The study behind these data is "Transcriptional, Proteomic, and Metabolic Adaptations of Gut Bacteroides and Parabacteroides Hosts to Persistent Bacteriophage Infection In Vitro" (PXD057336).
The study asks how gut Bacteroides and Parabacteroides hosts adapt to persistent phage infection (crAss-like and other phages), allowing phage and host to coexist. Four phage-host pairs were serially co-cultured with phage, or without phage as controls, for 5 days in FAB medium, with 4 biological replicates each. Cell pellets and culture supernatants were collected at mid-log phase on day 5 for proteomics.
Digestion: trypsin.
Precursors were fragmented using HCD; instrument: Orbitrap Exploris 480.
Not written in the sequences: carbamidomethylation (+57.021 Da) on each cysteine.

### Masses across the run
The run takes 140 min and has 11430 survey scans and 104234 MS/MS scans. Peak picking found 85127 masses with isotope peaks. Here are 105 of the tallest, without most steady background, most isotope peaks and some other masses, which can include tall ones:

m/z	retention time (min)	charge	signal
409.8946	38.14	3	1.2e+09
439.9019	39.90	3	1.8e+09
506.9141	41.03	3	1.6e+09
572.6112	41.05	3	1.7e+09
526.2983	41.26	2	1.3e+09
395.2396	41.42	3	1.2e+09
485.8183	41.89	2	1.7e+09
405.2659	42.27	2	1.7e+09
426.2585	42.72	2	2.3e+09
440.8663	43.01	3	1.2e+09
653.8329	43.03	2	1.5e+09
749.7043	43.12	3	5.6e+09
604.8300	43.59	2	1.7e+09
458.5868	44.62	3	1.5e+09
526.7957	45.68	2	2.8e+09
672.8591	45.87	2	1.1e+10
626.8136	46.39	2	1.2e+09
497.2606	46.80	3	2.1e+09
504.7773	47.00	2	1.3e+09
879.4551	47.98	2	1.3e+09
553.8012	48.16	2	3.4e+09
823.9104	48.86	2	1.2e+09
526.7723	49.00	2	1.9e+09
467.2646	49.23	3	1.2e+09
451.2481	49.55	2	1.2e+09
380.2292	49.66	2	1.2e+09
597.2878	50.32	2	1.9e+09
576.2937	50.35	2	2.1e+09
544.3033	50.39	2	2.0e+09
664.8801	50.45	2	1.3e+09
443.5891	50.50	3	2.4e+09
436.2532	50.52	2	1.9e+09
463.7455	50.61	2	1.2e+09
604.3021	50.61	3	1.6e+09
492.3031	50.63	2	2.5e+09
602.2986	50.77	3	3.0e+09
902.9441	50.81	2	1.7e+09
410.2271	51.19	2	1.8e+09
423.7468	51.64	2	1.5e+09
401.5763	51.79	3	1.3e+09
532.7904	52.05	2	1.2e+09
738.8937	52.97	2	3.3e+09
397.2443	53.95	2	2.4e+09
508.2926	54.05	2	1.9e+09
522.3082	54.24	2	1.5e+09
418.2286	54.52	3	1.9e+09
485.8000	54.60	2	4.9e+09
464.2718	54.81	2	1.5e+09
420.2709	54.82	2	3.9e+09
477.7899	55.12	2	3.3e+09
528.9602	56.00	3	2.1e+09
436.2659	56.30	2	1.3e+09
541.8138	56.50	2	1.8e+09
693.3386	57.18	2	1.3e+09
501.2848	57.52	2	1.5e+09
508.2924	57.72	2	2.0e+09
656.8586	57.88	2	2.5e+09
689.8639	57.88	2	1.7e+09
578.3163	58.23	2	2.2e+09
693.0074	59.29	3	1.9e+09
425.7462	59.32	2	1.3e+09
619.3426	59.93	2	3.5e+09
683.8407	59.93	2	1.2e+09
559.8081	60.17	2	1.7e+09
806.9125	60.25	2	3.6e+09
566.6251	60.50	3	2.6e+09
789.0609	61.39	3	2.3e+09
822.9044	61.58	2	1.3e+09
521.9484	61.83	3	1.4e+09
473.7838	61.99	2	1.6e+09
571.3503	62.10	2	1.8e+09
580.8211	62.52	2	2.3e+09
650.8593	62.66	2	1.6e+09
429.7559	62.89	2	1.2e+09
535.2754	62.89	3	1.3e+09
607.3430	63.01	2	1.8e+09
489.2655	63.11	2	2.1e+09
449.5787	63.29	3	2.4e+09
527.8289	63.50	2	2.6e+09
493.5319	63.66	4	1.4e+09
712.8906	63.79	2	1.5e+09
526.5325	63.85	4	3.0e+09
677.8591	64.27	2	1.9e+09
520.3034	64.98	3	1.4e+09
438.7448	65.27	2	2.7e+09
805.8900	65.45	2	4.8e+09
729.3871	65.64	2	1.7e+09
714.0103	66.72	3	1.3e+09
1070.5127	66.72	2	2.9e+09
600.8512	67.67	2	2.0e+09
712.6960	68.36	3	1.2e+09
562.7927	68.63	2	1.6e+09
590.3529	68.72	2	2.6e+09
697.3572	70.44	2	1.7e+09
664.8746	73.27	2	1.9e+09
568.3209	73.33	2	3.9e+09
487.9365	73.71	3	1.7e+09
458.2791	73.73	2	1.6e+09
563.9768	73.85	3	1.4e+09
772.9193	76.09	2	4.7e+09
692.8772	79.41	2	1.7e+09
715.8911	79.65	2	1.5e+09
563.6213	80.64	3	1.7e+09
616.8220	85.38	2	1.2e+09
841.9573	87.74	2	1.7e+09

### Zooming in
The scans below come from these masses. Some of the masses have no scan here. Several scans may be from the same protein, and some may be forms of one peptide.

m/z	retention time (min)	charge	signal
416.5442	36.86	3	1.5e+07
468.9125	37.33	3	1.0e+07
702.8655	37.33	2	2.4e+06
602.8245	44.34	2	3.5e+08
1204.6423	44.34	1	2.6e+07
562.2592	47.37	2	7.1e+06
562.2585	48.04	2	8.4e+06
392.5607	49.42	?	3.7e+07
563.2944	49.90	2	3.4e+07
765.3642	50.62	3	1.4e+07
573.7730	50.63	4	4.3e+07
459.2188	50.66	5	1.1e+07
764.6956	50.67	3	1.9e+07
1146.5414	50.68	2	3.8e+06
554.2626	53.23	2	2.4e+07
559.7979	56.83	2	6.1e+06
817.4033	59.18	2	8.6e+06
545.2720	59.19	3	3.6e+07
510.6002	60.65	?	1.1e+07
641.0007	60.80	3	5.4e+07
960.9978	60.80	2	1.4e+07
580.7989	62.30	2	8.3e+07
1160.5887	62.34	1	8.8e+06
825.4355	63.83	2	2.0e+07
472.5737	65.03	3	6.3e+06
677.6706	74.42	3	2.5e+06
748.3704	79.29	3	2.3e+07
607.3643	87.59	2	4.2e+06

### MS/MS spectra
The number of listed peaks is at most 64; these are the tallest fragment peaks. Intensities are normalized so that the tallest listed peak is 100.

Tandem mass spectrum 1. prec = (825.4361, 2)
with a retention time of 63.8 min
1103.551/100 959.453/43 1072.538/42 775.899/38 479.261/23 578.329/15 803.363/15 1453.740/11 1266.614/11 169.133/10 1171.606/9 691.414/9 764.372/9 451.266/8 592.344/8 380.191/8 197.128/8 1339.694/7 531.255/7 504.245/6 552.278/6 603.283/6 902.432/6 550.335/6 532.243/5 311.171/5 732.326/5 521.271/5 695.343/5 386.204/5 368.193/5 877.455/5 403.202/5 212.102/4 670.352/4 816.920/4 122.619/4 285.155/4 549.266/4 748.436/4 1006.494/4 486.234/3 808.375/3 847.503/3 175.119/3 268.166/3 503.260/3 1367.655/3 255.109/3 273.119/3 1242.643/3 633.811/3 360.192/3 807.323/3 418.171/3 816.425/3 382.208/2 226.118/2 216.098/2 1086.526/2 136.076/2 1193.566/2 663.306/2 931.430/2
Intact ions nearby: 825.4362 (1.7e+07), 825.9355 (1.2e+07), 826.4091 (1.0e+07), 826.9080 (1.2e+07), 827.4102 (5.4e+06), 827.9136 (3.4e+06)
Suggested sequence: VPGGPAVIGVAEAENNR
Certainty: very high
Protein: Endonuclease/exonuclease/phosphatase family protein (DWX27_04560, A0A412PGZ5, Bacteroides intestinalis)
Fragment matches: 175.119 -> y1+, 403.202 -> y3+, 532.243 -> y4+, 603.283 -> y5+, 732.326 -> y6+, 803.363 -> y7+, 902.432 -> y8+, 959.453 -> y9+, 1072.538 -> y10+, 1171.606 -> y11+, 1242.643 -> y12+, 1339.694 -> y13+, 670.352 -> y13++, 1453.740 -> y15+, 775.899 -> y16++, 197.128 -> b2+, 311.171 -> b4+, 479.261 -> b6+, 578.329 -> b7+, 691.414 -> b8+, 748.436 -> b9+, 847.503 -> b10+, 169.133 -> a2+, 451.266 -> a6+, 550.335 -> a7+, 816.425 -> precursor-H2O++, 816.920 -> precursor-NH3++, 212.102 -> internal PGG, 226.118 -> internal GPA, 268.166 -> internal PAV, 380.191 -> internal PGGPA
Probable second peptide in the scan: LGNTYPEITQMQTR (2+, m/z 826.41): 285.155 -> b3+, 386.204 -> b4+, 549.266 -> b5+, 764.372 -> y6+, 877.455 -> y7+, 1006.494 -> y8+, 1103.551 -> y9+, 1266.614 -> y10+, 1367.655 -> y11+

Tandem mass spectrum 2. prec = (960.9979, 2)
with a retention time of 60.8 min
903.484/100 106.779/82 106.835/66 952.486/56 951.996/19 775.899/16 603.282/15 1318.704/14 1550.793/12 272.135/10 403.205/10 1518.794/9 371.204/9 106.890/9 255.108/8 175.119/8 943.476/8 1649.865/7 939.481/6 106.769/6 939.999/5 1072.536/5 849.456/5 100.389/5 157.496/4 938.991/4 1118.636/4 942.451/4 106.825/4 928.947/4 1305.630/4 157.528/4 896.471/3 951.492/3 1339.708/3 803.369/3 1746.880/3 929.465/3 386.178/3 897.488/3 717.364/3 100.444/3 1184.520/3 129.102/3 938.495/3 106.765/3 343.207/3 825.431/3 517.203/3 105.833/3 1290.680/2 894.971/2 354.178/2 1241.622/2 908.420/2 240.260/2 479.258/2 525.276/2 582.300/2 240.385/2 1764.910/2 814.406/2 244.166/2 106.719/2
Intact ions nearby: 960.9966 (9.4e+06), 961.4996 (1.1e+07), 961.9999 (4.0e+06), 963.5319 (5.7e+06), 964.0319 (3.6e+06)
Against scan 1, the neutral mass is about 271.12 Da heavier. Shared peaks include scan 1's y1+, y3+, y5+, y7+, y10+, y13+ and y16++. Moved by the same mass: scan 1's b4+ to 582.300 (b6+ here), b7+ to 849.456 (b9+ here), b10+ to 1118.636 (b12+ here).
Suggested sequence: DRVPGGPAVIGVAEAENNR
Certainty: very high
Protein: Endonuclease/exonuclease/phosphatase family protein (DWX27_04560, A0A412PGZ5, Bacteroides intestinalis)
Fragment matches: 175.119 -> y1+, 403.205 -> y3+, 603.282 -> y5+, 803.369 -> y7+, 1072.536 -> y10+, 1339.708 -> y13+, 1550.793 -> y16+, 775.899 -> y16++, 1649.865 -> y17+, 825.431 -> y17++, 903.484 -> y18++, 272.135 -> b2+, 371.204 -> b3+, 525.276 -> b5+, 582.300 -> b6+, 849.456 -> b9+, 1118.636 -> b12+, 1318.704 -> b14+, 1518.794 -> b16+, 1746.880 -> b18+, 386.178 -> y3-NH3+, 894.971 -> y18-NH3++, 255.108 -> b2-NH3+, 354.178 -> b3-NH3+, 343.207 -> a3+, 951.996 -> precursor-H2O++, 952.486 -> precursor-NH3++, 479.258 -> internal PGGPAV

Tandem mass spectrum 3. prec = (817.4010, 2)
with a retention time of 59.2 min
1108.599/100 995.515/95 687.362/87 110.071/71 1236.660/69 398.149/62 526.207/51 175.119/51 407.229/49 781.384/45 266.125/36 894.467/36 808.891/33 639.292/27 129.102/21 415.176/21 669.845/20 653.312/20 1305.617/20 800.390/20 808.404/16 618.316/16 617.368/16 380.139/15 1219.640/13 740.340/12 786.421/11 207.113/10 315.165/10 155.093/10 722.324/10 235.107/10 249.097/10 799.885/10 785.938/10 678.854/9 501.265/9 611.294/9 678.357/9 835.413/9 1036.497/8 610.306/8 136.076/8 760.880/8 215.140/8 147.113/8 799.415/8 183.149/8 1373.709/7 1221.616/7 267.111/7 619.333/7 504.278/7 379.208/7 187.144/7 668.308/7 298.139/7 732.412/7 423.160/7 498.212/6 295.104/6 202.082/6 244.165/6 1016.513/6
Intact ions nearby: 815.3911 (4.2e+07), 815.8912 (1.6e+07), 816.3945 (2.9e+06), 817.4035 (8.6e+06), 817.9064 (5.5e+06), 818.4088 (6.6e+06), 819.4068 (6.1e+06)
Suggested sequence: MEHQLTIYNTLDR
Certainty: very high
Protein: Cysteine--tRNA ligase (cysS, A0A6N2X1I6, Bacteroides intestinalis)
Fragment matches: 175.119 -> y1+, 504.278 -> y4+, 618.316 -> y5+, 781.384 -> y6+, 894.467 -> y7+, 995.515 -> y8+, 1108.599 -> y9+, 1236.660 -> y10+, 1373.709 -> y11+, 687.362 -> y11++, 398.149 -> b3+, 526.207 -> b4+, 639.292 -> b5+, 740.340 -> b6+, 1219.640 -> y10-NH3+, 678.357 -> y11-H2O++, 678.854 -> y11-NH3++, 380.139 -> b3-H2O+, 722.324 -> b6-H2O+, 835.413 -> b7-H2O+, 498.212 -> a4+, 611.294 -> a5+, 808.404 -> precursor-H2O++, 808.891 -> precursor-NH3++, 187.144 -> internal LT-CO, 215.140 -> internal LT, 266.125 -> internal HQ, 379.208 -> internal HQL, 110.071 -> imm(H), 136.076 -> imm(Y)

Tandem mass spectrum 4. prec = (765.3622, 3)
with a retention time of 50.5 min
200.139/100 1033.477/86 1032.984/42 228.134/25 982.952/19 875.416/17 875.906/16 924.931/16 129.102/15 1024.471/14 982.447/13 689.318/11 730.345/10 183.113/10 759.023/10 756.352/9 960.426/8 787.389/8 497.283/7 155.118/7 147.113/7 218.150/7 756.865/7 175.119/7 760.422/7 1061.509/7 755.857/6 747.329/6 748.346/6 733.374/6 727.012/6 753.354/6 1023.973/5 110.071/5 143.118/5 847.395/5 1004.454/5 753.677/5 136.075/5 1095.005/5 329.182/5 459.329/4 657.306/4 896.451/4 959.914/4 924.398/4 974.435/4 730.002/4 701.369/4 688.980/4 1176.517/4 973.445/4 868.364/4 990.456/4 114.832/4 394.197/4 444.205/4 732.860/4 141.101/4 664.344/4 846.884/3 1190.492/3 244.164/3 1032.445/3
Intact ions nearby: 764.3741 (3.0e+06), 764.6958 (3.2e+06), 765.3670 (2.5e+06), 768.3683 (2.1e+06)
Suggested sequence: NITDVGHLEHDADDGEDKIAK isolated at M+2
Certainty: very high
Protein: Cysteine--tRNA ligase (cysS, A0A6N2X1I6, Bacteroides intestinalis)
Fragment matches: 147.113 -> y1+, 218.150 -> y2+, 459.329 -> y4+, 760.422 -> y7+, 990.456 -> y9+, 1061.509 -> y10+, 1176.517 -> y11+, 657.306 -> y12++, 846.884 -> y15++, 875.416 -> y16++, 924.931 -> y17++, 982.447 -> y18++, 1032.984 -> y19++, 228.134 -> b2+, 329.182 -> b3+, 444.205 -> b4+, 129.102 -> y1-H2O+, 973.445 -> y9-NH3+, 1023.973 -> y19-H2O++, 1024.471 -> y19-NH3++, 200.139 -> a2+, 759.023 -> precursor-NH3+++, 110.071 -> imm(H), 982.952 -> y18++ iso1, 1033.477 -> y19++ iso1

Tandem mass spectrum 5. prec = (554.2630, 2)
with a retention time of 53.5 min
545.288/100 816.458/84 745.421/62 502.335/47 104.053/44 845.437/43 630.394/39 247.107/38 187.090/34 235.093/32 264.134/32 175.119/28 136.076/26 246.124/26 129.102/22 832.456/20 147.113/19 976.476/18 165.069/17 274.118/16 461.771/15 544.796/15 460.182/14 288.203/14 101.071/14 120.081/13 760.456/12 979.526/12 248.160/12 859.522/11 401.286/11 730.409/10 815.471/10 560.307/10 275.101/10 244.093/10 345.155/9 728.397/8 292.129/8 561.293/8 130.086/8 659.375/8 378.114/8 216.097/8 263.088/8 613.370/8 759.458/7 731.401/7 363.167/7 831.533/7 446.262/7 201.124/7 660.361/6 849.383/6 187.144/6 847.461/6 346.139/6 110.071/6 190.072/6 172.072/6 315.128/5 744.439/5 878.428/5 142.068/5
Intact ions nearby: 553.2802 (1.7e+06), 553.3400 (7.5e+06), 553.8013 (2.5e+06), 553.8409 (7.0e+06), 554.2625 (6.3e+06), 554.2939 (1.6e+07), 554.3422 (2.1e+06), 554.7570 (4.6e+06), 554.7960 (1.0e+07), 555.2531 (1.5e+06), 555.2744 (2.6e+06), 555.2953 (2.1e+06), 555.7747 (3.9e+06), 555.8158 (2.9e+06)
Suggested sequence: MMDAVNGLEK
Certainty: very high
Protein: Cysteine--tRNA ligase (cysS, A0A6N2X1I6, Bacteroides intestinalis)
Fragment matches: 147.113 -> y1+, 446.262 -> y4+, 560.307 -> y5+, 659.375 -> y6+, 730.409 -> y7+, 845.437 -> y8+, 976.476 -> y9+, 263.088 -> b2+, 378.114 -> b3+, 129.102 -> y1-H2O+, 130.086 -> y1-NH3+, 235.093 -> a2+, 104.053 -> imm(M)

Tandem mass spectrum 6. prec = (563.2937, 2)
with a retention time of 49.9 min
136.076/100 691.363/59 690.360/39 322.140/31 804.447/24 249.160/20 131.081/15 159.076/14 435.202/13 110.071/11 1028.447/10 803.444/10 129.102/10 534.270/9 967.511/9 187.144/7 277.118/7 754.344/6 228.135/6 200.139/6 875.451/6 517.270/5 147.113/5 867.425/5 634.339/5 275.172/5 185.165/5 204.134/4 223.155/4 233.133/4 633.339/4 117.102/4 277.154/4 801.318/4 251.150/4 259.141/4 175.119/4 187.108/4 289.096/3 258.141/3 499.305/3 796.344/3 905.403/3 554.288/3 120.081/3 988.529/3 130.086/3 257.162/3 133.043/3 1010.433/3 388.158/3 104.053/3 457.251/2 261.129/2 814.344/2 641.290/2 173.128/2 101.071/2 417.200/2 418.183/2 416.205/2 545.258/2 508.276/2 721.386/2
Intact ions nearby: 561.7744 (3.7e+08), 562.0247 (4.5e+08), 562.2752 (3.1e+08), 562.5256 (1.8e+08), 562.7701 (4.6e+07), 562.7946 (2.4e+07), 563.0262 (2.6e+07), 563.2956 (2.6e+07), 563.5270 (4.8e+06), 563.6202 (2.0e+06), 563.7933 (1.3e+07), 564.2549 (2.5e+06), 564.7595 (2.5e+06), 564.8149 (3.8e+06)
Suggested sequence: SAYIGVVCQK isolated at M+1
Certainty: high
Lower-ranked matches: KAQPEHIM(ox)R [very low]
The fragments do not clearly separate these candidates.
Protein: Lon protease (lon2, A0A6N2XLI0, Bacteroides intestinalis)
Fragment matches, assuming the first: 147.113 -> y1+, 275.172 -> y2+, 435.202 -> y3+, 534.270 -> y4+, 633.339 -> y5+, 690.360 -> y6+, 803.444 -> y7+, 159.076 -> b2+, 322.140 -> b3+, 129.102 -> y1-H2O+, 130.086 -> y1-NH3+, 257.162 -> y2-H2O+, 131.081 -> a2+, 249.160 -> internal YI-CO, 277.154 -> internal YI, 289.096 -> internal CQ, 101.071 -> imm(Q), 133.043 -> imm(C(cam)), 136.076 -> imm(Y), 634.339 -> y5+ iso1, 691.363 -> y6+ iso1, 804.447 -> y7+ iso1

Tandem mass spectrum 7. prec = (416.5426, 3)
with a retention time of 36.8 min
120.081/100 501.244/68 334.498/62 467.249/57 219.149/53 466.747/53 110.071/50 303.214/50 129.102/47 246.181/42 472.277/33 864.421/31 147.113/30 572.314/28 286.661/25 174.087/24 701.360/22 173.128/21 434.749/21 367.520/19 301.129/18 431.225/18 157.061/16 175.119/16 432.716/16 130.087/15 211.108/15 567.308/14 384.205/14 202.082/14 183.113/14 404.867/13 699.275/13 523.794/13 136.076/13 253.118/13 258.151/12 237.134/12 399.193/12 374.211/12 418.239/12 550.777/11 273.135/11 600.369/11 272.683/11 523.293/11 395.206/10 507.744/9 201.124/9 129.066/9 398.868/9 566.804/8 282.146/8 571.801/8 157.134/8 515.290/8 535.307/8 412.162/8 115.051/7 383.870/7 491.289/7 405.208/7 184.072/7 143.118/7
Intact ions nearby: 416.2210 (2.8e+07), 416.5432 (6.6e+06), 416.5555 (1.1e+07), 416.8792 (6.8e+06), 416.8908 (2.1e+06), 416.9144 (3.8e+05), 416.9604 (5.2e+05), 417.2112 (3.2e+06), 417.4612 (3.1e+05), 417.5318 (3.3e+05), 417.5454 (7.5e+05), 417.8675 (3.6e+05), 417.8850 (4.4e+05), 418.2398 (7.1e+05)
Suggested sequence: FVHYEGPDKR
Certainty: very high
Protein: Endonuclease/exonuclease/phosphatase family protein (DWX27_04560, A0A412PGZ5, Bacteroides intestinalis)
Fragment matches: 175.119 -> y1+, 303.214 -> y2+, 418.239 -> y3+, 515.290 -> y4+, 258.151 -> y4++, 572.314 -> y5+, 286.661 -> y5++, 701.360 -> y6+, 864.421 -> y7+, 432.716 -> y7++, 501.244 -> y8++, 334.498 -> y8+++, 550.777 -> y9++, 367.520 -> y9+++, 384.205 -> b3+, 219.149 -> a2+, 110.071 -> imm(H), 120.081 -> imm(F), 136.076 -> imm(Y)

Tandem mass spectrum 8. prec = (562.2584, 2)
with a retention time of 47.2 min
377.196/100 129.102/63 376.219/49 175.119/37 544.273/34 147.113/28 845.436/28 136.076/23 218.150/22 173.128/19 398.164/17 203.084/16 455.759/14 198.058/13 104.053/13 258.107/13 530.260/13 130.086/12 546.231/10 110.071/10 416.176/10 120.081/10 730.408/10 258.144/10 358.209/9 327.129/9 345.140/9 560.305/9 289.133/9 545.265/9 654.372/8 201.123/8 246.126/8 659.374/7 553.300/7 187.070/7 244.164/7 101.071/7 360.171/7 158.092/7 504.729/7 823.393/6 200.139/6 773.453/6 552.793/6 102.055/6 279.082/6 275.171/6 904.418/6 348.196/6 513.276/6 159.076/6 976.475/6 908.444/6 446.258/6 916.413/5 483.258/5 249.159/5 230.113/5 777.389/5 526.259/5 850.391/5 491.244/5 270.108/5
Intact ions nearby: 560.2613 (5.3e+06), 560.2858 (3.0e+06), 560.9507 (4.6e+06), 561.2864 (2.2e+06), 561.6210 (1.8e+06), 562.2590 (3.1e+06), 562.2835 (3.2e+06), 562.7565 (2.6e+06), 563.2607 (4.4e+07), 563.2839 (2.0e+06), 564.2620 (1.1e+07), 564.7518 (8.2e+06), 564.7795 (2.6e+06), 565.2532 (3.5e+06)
Relative to scan 5, this peptide measures about 15.99 Da heavier. The peaks in common include that scan's y1+, y4+, y5+, y6+, y7+, y8+ and y9+. Moved by the same mass: that scan's b2+ to 279.082.
Suggested sequence: M(ox)MDAVNGLEK
Certainty: high
Lower-ranked matches: MM(ox)DAVNGLEK [very low]
The peaks do not settle the modification site.
Protein: Cysteine--tRNA ligase (cysS, A0A6N2X1I6, Bacteroides intestinalis)
Fragment matches, assuming the first: 147.113 -> y1+, 446.258 -> y4+, 560.305 -> y5+, 659.374 -> y6+, 730.408 -> y7+, 845.436 -> y8+, 976.475 -> y9+, 279.082 -> b2+, 129.102 -> y1-H2O+, 130.086 -> y1-NH3+, 258.144 -> y2-H2O+, 530.260 -> precursor-CH4SO++, 102.055 -> imm(E), 104.053 -> imm(M)

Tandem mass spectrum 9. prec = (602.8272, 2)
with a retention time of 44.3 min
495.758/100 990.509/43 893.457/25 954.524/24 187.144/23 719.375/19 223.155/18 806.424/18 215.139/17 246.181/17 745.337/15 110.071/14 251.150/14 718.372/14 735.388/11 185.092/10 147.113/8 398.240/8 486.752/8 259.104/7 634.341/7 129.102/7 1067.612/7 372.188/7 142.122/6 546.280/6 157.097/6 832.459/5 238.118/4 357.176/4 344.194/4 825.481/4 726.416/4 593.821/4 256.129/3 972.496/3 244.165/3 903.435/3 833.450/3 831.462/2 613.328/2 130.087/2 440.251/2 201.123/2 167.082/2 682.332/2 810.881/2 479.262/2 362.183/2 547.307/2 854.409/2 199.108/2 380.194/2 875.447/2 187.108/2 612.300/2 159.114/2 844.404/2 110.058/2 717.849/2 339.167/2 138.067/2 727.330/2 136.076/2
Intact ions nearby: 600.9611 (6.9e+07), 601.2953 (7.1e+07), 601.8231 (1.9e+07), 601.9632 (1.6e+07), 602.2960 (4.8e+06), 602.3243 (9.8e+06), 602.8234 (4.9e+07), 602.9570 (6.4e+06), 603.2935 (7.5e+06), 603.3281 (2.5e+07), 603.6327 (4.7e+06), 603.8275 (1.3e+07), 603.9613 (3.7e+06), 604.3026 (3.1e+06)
Suggested sequence: ITPSATSSVDVK
Certainty: very high
Protein: Cysteine--tRNA ligase (cysS, A0A6N2X1I6, Bacteroides intestinalis) (or a close relative)
Fragment matches: 147.113 -> y1+, 246.181 -> y2+, 547.307 -> y5+, 634.341 -> y6+, 735.388 -> y7+, 806.424 -> y8+, 893.457 -> y9+, 990.509 -> y10+, 495.758 -> y10++, 546.280 -> y11++, 215.139 -> b2+, 129.102 -> y1-H2O+, 130.087 -> y1-NH3+, 875.447 -> y9-H2O+, 972.496 -> y10-H2O+, 486.752 -> y10-H2O++, 187.144 -> a2+, 593.821 -> precursor-H2O++, 157.097 -> internal PS-CO, 159.114 -> internal SV-CO, 167.082 -> internal PS-H2O, 185.092 -> internal PS, 187.108 -> internal SV, 199.108 -> internal TP, 238.118 -> internal PSA-H2O, 256.129 -> internal PSA, 357.176 -> internal TPSA

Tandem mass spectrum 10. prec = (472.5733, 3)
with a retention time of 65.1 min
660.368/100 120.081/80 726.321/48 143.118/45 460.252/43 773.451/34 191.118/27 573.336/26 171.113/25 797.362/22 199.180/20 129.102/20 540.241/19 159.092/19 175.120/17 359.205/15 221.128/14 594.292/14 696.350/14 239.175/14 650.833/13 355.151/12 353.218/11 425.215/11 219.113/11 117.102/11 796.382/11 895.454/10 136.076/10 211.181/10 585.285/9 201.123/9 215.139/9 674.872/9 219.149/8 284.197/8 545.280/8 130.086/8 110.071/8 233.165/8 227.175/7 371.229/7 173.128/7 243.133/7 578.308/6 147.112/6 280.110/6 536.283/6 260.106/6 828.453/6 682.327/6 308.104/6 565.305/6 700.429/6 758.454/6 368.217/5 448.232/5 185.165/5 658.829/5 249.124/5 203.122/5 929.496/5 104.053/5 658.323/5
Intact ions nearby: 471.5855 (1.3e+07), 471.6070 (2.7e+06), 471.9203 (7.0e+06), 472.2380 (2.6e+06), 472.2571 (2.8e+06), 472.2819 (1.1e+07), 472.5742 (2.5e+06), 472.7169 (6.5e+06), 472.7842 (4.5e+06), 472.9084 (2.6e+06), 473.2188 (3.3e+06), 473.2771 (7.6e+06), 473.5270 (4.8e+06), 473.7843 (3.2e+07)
Suggested sequence: VCFIVNHWPSR isolated at M+1
Certainty: high
Protein: Endonuclease/exonuclease/phosphatase family protein (DWX27_04560, A0A412PGZ5, Bacteroides intestinalis)
Fragment matches: 175.120 -> y1+, 359.205 -> y3+, 545.280 -> y4+, 796.382 -> y6+, 895.454 -> y7+, 448.232 -> y7++, 578.308 -> y9++, 658.323 -> y10++, 260.106 -> b2+, 110.071 -> imm(H), 120.081 -> imm(F), 159.092 -> imm(W), 658.829 -> y10++ iso1

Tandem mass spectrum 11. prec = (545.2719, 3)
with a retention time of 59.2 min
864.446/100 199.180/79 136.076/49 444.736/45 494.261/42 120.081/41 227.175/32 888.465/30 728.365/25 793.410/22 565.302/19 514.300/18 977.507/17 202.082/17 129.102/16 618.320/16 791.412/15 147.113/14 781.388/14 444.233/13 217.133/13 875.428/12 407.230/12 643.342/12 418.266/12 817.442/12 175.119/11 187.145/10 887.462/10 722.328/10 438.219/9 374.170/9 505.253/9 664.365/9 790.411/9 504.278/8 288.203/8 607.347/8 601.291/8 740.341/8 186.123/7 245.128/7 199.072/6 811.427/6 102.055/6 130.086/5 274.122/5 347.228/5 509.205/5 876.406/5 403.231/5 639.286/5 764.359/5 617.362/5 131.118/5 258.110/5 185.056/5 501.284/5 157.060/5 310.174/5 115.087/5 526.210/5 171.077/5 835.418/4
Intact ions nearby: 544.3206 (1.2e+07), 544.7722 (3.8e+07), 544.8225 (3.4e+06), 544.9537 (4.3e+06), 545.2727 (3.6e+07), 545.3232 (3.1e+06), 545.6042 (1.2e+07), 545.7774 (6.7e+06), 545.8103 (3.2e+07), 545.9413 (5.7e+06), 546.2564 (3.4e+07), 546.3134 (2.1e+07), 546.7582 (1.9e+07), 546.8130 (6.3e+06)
Same neutral mass as scan 3, at another charge and at about the same time. Recurring here: scan 3's b4+, b5+, b6+, y1+, y4+, y5+ and y6+.
Suggested sequence: MEHQLTIYNTLDR
Certainty: very high
Protein: Cysteine--tRNA ligase (cysS, A0A6N2X1I6, Bacteroides intestinalis)
Fragment matches: 175.119 -> y1+, 403.231 -> y3+, 504.278 -> y4+, 618.320 -> y5+, 781.388 -> y6+, 526.210 -> b4+, 639.286 -> b5+, 740.341 -> b6+, 601.291 -> y5-NH3+, 764.359 -> y6-NH3+, 977.507 -> y8-H2O+, 722.328 -> b6-H2O+, 835.418 -> b7-H2O+, 102.055 -> imm(E), 136.076 -> imm(Y)
Probable second peptide in the scan: IIAGEIPSYK (2+, m/z 545.81): 147.113 -> y1+, 227.175 -> b2+, 310.174 -> y2+, 494.261 -> y4+, 607.347 -> y5+, 793.410 -> y7+, 864.446 -> y8+

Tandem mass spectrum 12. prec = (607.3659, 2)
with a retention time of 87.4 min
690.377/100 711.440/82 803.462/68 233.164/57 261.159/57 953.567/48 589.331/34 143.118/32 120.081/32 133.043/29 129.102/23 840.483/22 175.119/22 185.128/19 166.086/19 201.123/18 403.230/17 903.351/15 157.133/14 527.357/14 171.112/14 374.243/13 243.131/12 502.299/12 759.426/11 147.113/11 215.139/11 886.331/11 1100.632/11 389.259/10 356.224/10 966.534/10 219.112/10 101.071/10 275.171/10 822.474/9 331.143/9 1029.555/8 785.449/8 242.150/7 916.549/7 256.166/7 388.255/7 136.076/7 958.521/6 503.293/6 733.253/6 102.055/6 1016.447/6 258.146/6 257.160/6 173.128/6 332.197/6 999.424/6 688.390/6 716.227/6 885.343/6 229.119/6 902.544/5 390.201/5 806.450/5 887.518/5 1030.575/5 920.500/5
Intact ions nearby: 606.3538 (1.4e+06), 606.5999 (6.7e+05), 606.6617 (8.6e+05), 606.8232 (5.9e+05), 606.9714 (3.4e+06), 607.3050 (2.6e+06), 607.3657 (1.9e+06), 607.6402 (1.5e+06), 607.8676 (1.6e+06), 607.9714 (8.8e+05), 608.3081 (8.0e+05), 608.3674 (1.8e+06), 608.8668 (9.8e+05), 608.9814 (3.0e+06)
Suggested sequence: IFLEPSPLGLK
Certainty: very high
Protein: Glycoside hydrolase family 97 protein (DWZ32_19480, A0AB37M8S9, Bacteroides intestinalis)
Fragment matches: 147.113 -> y1+, 527.357 -> y5+, 711.440 -> y7+, 356.224 -> y7++, 840.483 -> y8+, 953.567 -> y9+, 1100.632 -> y10+, 261.159 -> b2+, 374.243 -> b3+, 503.293 -> b4+, 129.102 -> y1-H2O+, 822.474 -> y8-H2O+, 233.164 -> a2+, 390.201 -> internal FLE, 102.055 -> imm(E), 120.081 -> imm(F)
Probable second peptide in the scan: GICGTDANNLLTSVVER (3+, m/z 606.97): 171.112 -> b2+, 175.119 -> y1+, 331.143 -> b3+, 403.230 -> y3+, 502.299 -> y4+, 589.331 -> y5+, 690.377 -> y6+, 803.462 -> y7+, 916.549 -> y8+, 1016.447 -> b10+

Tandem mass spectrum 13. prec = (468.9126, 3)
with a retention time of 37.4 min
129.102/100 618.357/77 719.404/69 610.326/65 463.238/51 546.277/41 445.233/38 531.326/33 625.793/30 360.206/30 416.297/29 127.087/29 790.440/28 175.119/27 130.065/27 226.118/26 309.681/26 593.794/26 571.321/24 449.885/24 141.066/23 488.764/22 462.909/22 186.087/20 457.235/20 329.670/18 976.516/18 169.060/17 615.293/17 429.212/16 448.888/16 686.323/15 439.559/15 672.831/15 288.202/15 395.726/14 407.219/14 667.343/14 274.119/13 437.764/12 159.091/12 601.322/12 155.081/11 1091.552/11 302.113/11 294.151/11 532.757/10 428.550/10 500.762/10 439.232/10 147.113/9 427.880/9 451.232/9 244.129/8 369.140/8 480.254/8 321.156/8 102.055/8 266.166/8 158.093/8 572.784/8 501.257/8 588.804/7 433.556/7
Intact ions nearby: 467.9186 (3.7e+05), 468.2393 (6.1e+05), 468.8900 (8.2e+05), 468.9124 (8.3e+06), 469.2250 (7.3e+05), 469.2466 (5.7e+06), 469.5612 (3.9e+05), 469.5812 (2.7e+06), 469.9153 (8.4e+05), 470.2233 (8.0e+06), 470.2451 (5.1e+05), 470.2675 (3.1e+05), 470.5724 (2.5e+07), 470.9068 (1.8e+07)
Suggested sequence: ANKDWATSDKIR
Certainty: very high
Protein: Cysteine--tRNA ligase (cysS, A0A6N2X1I6, Bacteroides intestinalis)
Fragment matches: 175.119 -> y1+, 288.202 -> y2+, 416.297 -> y3+, 531.326 -> y4+, 266.166 -> y4++, 618.357 -> y5+, 309.681 -> y5++, 719.404 -> y6+, 360.206 -> y6++, 790.440 -> y7+, 395.726 -> y7++, 976.516 -> y8+, 488.764 -> y8++, 1091.552 -> y9+, 546.277 -> y9++, 610.326 -> y10++, 407.219 -> y10+++, 667.343 -> y11++, 445.233 -> y11+++, 186.087 -> b2+, 429.212 -> b4+, 615.293 -> b5+, 686.323 -> b6+, 601.322 -> y5-NH3+, 480.254 -> y8-NH3++, 169.060 -> b2-NH3+, 158.093 -> a2+, 462.909 -> precursor-H2O+++, 463.238 -> precursor-NH3+++, 244.129 -> internal KD, 274.119 -> internal DW-CO, 302.113 -> internal DW, 159.091 -> imm(W)

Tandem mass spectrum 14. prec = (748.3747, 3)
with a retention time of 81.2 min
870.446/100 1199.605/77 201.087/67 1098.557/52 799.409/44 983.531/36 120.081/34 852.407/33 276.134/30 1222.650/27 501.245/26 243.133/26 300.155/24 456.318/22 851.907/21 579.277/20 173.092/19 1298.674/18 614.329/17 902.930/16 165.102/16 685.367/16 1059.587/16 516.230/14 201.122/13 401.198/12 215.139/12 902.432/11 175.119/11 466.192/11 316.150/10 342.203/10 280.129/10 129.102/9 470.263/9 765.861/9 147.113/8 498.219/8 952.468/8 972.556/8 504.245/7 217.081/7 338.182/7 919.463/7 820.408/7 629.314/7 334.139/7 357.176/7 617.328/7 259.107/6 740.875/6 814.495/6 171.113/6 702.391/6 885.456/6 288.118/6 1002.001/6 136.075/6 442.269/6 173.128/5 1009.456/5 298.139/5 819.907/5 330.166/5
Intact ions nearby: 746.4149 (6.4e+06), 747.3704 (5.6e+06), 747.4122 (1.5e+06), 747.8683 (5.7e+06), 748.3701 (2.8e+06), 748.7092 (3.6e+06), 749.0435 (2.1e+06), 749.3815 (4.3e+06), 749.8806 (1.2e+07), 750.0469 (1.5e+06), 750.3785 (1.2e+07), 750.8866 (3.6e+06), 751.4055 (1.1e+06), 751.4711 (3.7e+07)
Suggested sequence: unknown

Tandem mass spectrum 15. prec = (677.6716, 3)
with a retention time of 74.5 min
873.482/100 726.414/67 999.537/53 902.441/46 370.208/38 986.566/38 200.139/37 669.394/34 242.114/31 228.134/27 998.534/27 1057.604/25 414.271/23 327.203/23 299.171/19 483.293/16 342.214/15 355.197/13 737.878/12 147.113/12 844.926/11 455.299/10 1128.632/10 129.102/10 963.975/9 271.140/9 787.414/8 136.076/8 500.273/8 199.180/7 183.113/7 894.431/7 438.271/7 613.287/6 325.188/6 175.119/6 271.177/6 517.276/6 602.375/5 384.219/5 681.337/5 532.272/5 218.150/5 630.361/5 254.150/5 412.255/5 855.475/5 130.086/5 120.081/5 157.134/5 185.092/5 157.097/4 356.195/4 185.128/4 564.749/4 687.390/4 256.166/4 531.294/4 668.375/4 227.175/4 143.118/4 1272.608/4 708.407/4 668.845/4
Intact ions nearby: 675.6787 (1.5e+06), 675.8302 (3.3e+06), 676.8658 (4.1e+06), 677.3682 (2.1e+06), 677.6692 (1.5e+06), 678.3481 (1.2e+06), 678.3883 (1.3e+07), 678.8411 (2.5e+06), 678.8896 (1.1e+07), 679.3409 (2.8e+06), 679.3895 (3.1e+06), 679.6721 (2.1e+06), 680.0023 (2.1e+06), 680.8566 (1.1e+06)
Suggested sequence: NLDDVLNTTRELDGQAEK
Certainty: high
Protein: Cysteine--tRNA ligase (cysS, A0A6N2X1I6, Bacteroides intestinalis)
Fragment matches: 147.113 -> y1+, 532.272 -> y5+, 681.337 -> y12++, 737.878 -> y13++, 787.414 -> y14++, 844.926 -> y15++, 902.441 -> y16++, 228.134 -> b2+, 129.102 -> y1-H2O+, 130.086 -> y1-NH3+, 200.139 -> a2+
Probable second peptide in the scan: AGVAAIFGPGTPVAK (2+, m/z 678.39): 218.150 -> y2+, 299.171 -> b4+, 370.208 -> b5+, 414.271 -> y4+, 483.293 -> b6+, 630.361 -> b7+, 669.394 -> y7+, 726.414 -> y8+, 873.482 -> y9+, 986.566 -> y10+, 1057.604 -> y11+

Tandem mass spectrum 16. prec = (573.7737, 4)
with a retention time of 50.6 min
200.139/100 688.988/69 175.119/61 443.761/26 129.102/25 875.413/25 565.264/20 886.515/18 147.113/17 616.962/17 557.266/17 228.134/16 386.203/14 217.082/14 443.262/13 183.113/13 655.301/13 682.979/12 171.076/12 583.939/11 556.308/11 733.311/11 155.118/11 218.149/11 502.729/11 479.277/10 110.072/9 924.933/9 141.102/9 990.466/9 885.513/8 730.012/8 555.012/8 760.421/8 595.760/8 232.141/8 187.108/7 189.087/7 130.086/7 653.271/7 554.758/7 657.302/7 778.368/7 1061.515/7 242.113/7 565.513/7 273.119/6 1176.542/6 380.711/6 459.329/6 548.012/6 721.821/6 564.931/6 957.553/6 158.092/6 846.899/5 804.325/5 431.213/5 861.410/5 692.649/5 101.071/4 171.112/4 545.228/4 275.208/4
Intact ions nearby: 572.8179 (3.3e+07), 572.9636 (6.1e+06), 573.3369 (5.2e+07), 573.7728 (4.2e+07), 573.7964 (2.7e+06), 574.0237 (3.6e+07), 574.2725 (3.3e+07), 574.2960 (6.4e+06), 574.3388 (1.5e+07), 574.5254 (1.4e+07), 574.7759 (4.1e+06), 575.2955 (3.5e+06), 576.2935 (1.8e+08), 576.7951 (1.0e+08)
Suggested sequence: NITDVGHLEHDADDGEDKIAK
Certainty: very high
Protein: Cysteine--tRNA ligase (cysS, A0A6N2X1I6, Bacteroides intestinalis)
Fragment matches: 147.113 -> y1+, 218.149 -> y2+, 459.329 -> y4+, 760.421 -> y7+, 380.711 -> y7++, 990.466 -> y9+, 1061.515 -> y10+, 1176.542 -> y11+, 657.302 -> y12++, 721.821 -> y13++, 778.368 -> y14++, 846.899 -> y15++, 564.931 -> y15+++, 875.413 -> y16++, 583.939 -> y16+++, 924.933 -> y17++, 616.962 -> y17+++, 655.301 -> y18+++, 688.988 -> y19+++, 228.134 -> b2+, 129.102 -> y1-H2O+, 130.086 -> y1-NH3+, 200.139 -> a2+, 189.087 -> internal TD-CO, 217.082 -> internal TD, 110.072 -> imm(H)

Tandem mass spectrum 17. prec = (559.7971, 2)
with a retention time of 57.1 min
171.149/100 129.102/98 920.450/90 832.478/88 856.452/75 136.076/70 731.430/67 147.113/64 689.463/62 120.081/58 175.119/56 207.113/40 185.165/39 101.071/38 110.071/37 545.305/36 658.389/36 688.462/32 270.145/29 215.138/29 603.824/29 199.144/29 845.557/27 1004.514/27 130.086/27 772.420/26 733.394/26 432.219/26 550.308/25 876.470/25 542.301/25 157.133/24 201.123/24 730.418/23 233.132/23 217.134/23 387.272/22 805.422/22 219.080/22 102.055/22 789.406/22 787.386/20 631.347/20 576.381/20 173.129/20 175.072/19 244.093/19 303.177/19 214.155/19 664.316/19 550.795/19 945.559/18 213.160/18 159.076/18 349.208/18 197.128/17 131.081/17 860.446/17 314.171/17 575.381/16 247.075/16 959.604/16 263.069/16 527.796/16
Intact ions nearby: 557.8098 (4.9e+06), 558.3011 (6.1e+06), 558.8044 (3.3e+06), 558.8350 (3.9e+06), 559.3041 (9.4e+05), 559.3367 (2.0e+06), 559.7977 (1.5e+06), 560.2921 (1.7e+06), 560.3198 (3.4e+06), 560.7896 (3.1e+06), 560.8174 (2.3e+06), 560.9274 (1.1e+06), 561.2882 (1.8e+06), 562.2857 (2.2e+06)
Suggested sequence: VVDM(ox)LLEQR
Certainty: very high
Protein: Cysteine--tRNA ligase (cysS, A0A6N2X1I6, Bacteroides intestinalis)
Fragment matches: 175.119 -> y1+, 303.177 -> y2+, 432.219 -> y3+, 545.305 -> y4+, 658.389 -> y5+, 805.422 -> y6+, 920.450 -> y7+, 199.144 -> b2+, 314.171 -> b3+, 856.452 -> y7-CH4SO+, 171.149 -> a2+, 527.796 -> precursor-CH4SO++, 550.795 -> precursor-H2O++, 101.071 -> imm(Q), 102.055 -> imm(E)

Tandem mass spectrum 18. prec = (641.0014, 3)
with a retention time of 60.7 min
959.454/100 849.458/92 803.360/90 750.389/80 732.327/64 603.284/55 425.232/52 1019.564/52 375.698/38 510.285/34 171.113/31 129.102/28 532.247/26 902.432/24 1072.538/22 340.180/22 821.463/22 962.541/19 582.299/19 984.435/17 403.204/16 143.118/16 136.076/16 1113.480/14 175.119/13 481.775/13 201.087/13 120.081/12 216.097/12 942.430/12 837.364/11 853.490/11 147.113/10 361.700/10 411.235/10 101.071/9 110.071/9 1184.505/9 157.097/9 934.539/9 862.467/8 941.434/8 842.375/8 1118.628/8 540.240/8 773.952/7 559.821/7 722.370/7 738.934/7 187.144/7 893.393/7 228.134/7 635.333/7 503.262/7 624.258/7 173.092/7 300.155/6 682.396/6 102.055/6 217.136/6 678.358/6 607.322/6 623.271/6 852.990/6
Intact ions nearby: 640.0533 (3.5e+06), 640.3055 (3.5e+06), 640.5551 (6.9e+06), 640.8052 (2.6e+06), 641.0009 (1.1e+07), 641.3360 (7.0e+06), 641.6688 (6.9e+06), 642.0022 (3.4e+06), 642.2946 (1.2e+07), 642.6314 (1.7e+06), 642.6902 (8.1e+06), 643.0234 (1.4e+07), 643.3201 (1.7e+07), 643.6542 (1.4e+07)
Same neutral mass as scan 2, at another charge and at about the same time. The peaks in common include scan 2's b6+, b9+, b12+, y1+, y3+, y5+, y7+ and y10+.
Suggested sequence: DRVPGGPAVIGVAEAENNR
Certainty: very high
Protein: Endonuclease/exonuclease/phosphatase family protein (DWX27_04560, A0A412PGZ5, Bacteroides intestinalis)
Fragment matches: 175.119 -> y1+, 403.204 -> y3+, 532.247 -> y4+, 603.284 -> y5+, 732.327 -> y6+, 803.360 -> y7+, 902.432 -> y8+, 959.454 -> y9+, 1072.538 -> y10+, 582.299 -> b6+, 340.180 -> b7++, 750.389 -> b8+, 375.698 -> b8++, 849.458 -> b9+, 425.232 -> b9++, 962.541 -> b10+, 481.775 -> b10++, 1019.564 -> b11+, 510.285 -> b11++, 1118.628 -> b12+, 559.821 -> b12++, 941.434 -> y9-H2O+, 942.430 -> y9-NH3+, 821.463 -> a9+, 129.102 -> internal GV-CO, 143.118 -> internal AV-CO, 157.097 -> internal GV, 171.113 -> internal AV, 173.092 -> internal AE-CO, 201.087 -> internal AE, 228.134 -> internal GVA, 300.155 -> internal VAE, 102.055 -> imm(E)

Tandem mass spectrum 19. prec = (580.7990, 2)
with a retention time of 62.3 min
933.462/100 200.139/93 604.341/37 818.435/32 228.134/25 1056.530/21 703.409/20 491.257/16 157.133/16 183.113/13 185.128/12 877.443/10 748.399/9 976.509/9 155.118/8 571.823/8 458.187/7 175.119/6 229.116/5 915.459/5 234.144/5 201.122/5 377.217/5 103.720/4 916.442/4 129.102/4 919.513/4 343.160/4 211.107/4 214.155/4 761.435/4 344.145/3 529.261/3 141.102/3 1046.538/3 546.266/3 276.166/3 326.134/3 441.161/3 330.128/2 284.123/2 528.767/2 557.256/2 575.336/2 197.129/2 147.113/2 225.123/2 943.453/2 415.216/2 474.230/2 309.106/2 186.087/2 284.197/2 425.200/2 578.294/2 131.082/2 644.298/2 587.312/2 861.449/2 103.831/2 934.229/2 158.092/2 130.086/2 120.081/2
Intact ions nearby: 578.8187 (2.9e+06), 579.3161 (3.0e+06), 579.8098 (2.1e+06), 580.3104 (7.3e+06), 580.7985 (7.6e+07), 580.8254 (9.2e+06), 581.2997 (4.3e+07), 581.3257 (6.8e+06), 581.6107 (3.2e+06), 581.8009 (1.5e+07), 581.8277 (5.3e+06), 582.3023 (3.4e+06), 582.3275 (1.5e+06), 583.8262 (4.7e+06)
Suggested sequence: NLDDVLNTTR
Certainty: very high
Protein: Cysteine--tRNA ligase (cysS, A0A6N2X1I6, Bacteroides intestinalis)
Fragment matches: 175.119 -> y1+, 276.166 -> y2+, 377.217 -> y3+, 491.257 -> y4+, 604.341 -> y5+, 703.409 -> y6+, 818.435 -> y7+, 933.462 -> y8+, 1046.538 -> y9+, 228.134 -> b2+, 343.160 -> b3+, 458.187 -> b4+, 557.256 -> b5+, 158.092 -> y1-NH3+, 474.230 -> y4-NH3+, 587.312 -> y5-NH3+, 915.459 -> y8-H2O+, 916.442 -> y8-NH3+, 211.107 -> b2-NH3+, 326.134 -> b3-NH3+, 441.161 -> b4-NH3+, 200.139 -> a2+, 529.261 -> a5+, 201.122 -> internal LD-CO, 229.116 -> internal LD, 330.128 -> internal DDV, 344.145 -> internal LDD
Probable second peptide in the scan: AIVEGINMVSK (2+, m/z 580.82): 147.113 -> y1+, 185.128 -> b2+, 234.144 -> y2+, 284.197 -> b3+, 578.294 -> y5+, 748.399 -> y7+, 877.443 -> y8+, 976.509 -> y9+

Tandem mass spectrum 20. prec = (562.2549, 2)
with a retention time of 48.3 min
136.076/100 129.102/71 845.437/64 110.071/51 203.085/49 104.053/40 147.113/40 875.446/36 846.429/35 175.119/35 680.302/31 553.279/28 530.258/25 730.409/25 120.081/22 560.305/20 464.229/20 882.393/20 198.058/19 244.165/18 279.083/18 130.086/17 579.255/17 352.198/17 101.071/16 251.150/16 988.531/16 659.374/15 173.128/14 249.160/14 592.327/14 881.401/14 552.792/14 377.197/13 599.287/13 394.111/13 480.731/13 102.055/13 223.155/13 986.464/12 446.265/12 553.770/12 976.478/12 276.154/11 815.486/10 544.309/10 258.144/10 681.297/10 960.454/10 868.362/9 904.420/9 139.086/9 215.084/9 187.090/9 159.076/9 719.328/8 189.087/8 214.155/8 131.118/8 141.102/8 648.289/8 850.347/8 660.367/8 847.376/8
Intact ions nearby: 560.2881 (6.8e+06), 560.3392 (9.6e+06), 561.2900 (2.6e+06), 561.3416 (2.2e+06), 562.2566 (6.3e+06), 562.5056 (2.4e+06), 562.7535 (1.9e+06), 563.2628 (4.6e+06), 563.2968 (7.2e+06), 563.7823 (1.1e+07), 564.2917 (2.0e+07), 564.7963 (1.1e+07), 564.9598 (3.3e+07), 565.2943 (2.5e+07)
Same precursor as scan 8. The peaks in common include that scan's b2+, y1+, y4+, y5+, y6+, y7+, y8+ and y9+.
Suggested sequence: M(ox)MDAVNGLEK
Certainty: high
Protein: Cysteine--tRNA ligase (cysS, A0A6N2X1I6, Bacteroides intestinalis)
Fragment matches: 147.113 -> y1+, 276.154 -> y2+, 446.265 -> y4+, 560.305 -> y5+, 659.374 -> y6+, 730.409 -> y7+, 845.437 -> y8+, 976.478 -> y9+, 279.083 -> b2+, 394.111 -> b3+, 129.102 -> y1-H2O+, 130.086 -> y1-NH3+, 258.144 -> y2-H2O+, 215.084 -> b2-CH4SO+, 530.258 -> precursor-CH4SO++, 102.055 -> imm(E), 104.053 -> imm(M)

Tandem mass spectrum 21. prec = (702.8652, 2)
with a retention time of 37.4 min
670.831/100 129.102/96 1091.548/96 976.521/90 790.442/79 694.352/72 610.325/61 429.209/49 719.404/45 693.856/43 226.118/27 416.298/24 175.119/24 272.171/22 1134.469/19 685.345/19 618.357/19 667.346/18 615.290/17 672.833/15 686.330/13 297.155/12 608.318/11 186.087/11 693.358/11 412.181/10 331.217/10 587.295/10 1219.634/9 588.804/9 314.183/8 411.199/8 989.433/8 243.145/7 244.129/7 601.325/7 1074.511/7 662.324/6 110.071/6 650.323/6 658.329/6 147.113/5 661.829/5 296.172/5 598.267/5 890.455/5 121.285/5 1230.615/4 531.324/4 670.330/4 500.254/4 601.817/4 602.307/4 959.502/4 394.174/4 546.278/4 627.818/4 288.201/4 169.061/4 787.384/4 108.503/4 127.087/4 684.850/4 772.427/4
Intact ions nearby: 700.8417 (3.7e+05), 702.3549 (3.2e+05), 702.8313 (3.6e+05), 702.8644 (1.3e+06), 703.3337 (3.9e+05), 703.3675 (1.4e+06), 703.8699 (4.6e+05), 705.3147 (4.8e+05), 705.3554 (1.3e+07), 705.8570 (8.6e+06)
The same neutral mass as scan 13, at another charge and at about the same time. The peaks in common include that scan's y5+, y6+, y7+, y8+, y9+, y9++, y10++ and y11++.
Suggested sequence: ANKDWATSDKIR
Certainty: very high
Protein: Cysteine--tRNA ligase (cysS, A0A6N2X1I6, Bacteroides intestinalis)
Fragment matches: 175.119 -> y1+, 288.201 -> y2+, 416.298 -> y3+, 531.324 -> y4+, 618.357 -> y5+, 719.404 -> y6+, 790.442 -> y7+, 976.521 -> y8+, 1091.548 -> y9+, 546.278 -> y9++, 1219.634 -> y10+, 610.325 -> y10++, 667.346 -> y11++, 186.087 -> b2+, 314.183 -> b3+, 429.209 -> b4+, 615.290 -> b5+, 686.330 -> b6+, 989.433 -> b9+, 1230.615 -> b11+, 601.325 -> y5-NH3+, 772.427 -> y7-H2O+, 959.502 -> y8-NH3+, 601.817 -> y10-NH3++, 169.061 -> b2-NH3+, 296.172 -> b3-H2O+, 297.155 -> b3-NH3+, 411.199 -> b4-H2O+, 412.181 -> b4-NH3+, 598.267 -> b5-NH3+, 587.295 -> a5+, 658.329 -> a6+, 693.856 -> precursor-H2O++, 694.352 -> precursor-NH3++, 243.145 -> internal NK, 244.129 -> internal KD

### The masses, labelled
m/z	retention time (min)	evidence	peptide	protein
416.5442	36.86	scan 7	FVHYEGPDKR	Endonuclease/exonuclease/phosphatase family protein (A0A412PGZ5)
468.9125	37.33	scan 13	ANKDWATSDKIR	cysS
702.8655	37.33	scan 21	ANKDWATSDKIR	cysS
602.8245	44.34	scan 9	ITPSATSSVDVK	cysS (or a close relative)
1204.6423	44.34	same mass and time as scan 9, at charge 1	ITPSATSSVDVK	cysS (or a close relative)
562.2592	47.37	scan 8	M(ox)MDAVNGLEK (site uncertain)	cysS
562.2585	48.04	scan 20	M(ox)MDAVNGLEK	cysS
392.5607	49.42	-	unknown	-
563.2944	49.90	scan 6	SAYIGVVCQK isolated at M+1	lon2
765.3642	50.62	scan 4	NITDVGHLEHDADDGEDKIAK isolated at M+2	cysS
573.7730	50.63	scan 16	NITDVGHLEHDADDGEDKIAK	cysS
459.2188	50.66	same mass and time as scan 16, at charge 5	NITDVGHLEHDADDGEDKIAK	cysS
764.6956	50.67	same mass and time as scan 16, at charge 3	NITDVGHLEHDADDGEDKIAK	cysS
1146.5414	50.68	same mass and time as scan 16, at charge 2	NITDVGHLEHDADDGEDKIAK	cysS
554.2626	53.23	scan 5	MMDAVNGLEK	cysS
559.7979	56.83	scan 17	VVDM(ox)LLEQR	cysS
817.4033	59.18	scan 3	MEHQLTIYNTLDR	cysS
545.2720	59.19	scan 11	MEHQLTIYNTLDR	cysS
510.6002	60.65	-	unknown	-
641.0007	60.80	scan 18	DRVPGGPAVIGVAEAENNR	Endonuclease/exonuclease/phosphatase family protein (A0A412PGZ5)
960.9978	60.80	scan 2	DRVPGGPAVIGVAEAENNR	Endonuclease/exonuclease/phosphatase family protein (A0A412PGZ5)
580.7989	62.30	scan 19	NLDDVLNTTR	cysS
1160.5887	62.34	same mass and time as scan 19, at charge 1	NLDDVLNTTR	cysS
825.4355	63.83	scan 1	VPGGPAVIGVAEAENNR	Endonuclease/exonuclease/phosphatase family protein (A0A412PGZ5)
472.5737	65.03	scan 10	VCFIVNHWPSR isolated at M+1	Endonuclease/exonuclease/phosphatase family protein (A0A412PGZ5)
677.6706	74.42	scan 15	NLDDVLNTTRELDGQAEK	cysS
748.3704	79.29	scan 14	unknown	-
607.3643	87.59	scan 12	IFLEPSPLGLK	Glycoside hydrolase family 97 protein (A0AB37M8S9)

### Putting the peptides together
- Scans 1, 2, 7, 10 and 18: 4 peptides of Endonuclease/exonuclease/phosphatase family protein (DWX27_04560, A0A412PGZ5, Bacteroides intestinalis). These scans cover residues 81-99, 115-124 and 173-183 of its 335 residues.
- Scans 3, 4, 5, 8, 9, 11, 13, 15, 16, 17, 19, 20 and 21: 8 peptides of Cysteine--tRNA ligase (cysS, A0A6N2X1I6, Bacteroides intestinalis). These scans cover residues 1-13, 69-89, 174-191, 344-365, 444-452 and 457-468 of its 491 residues. 1 of the peptides could also come from a close relative.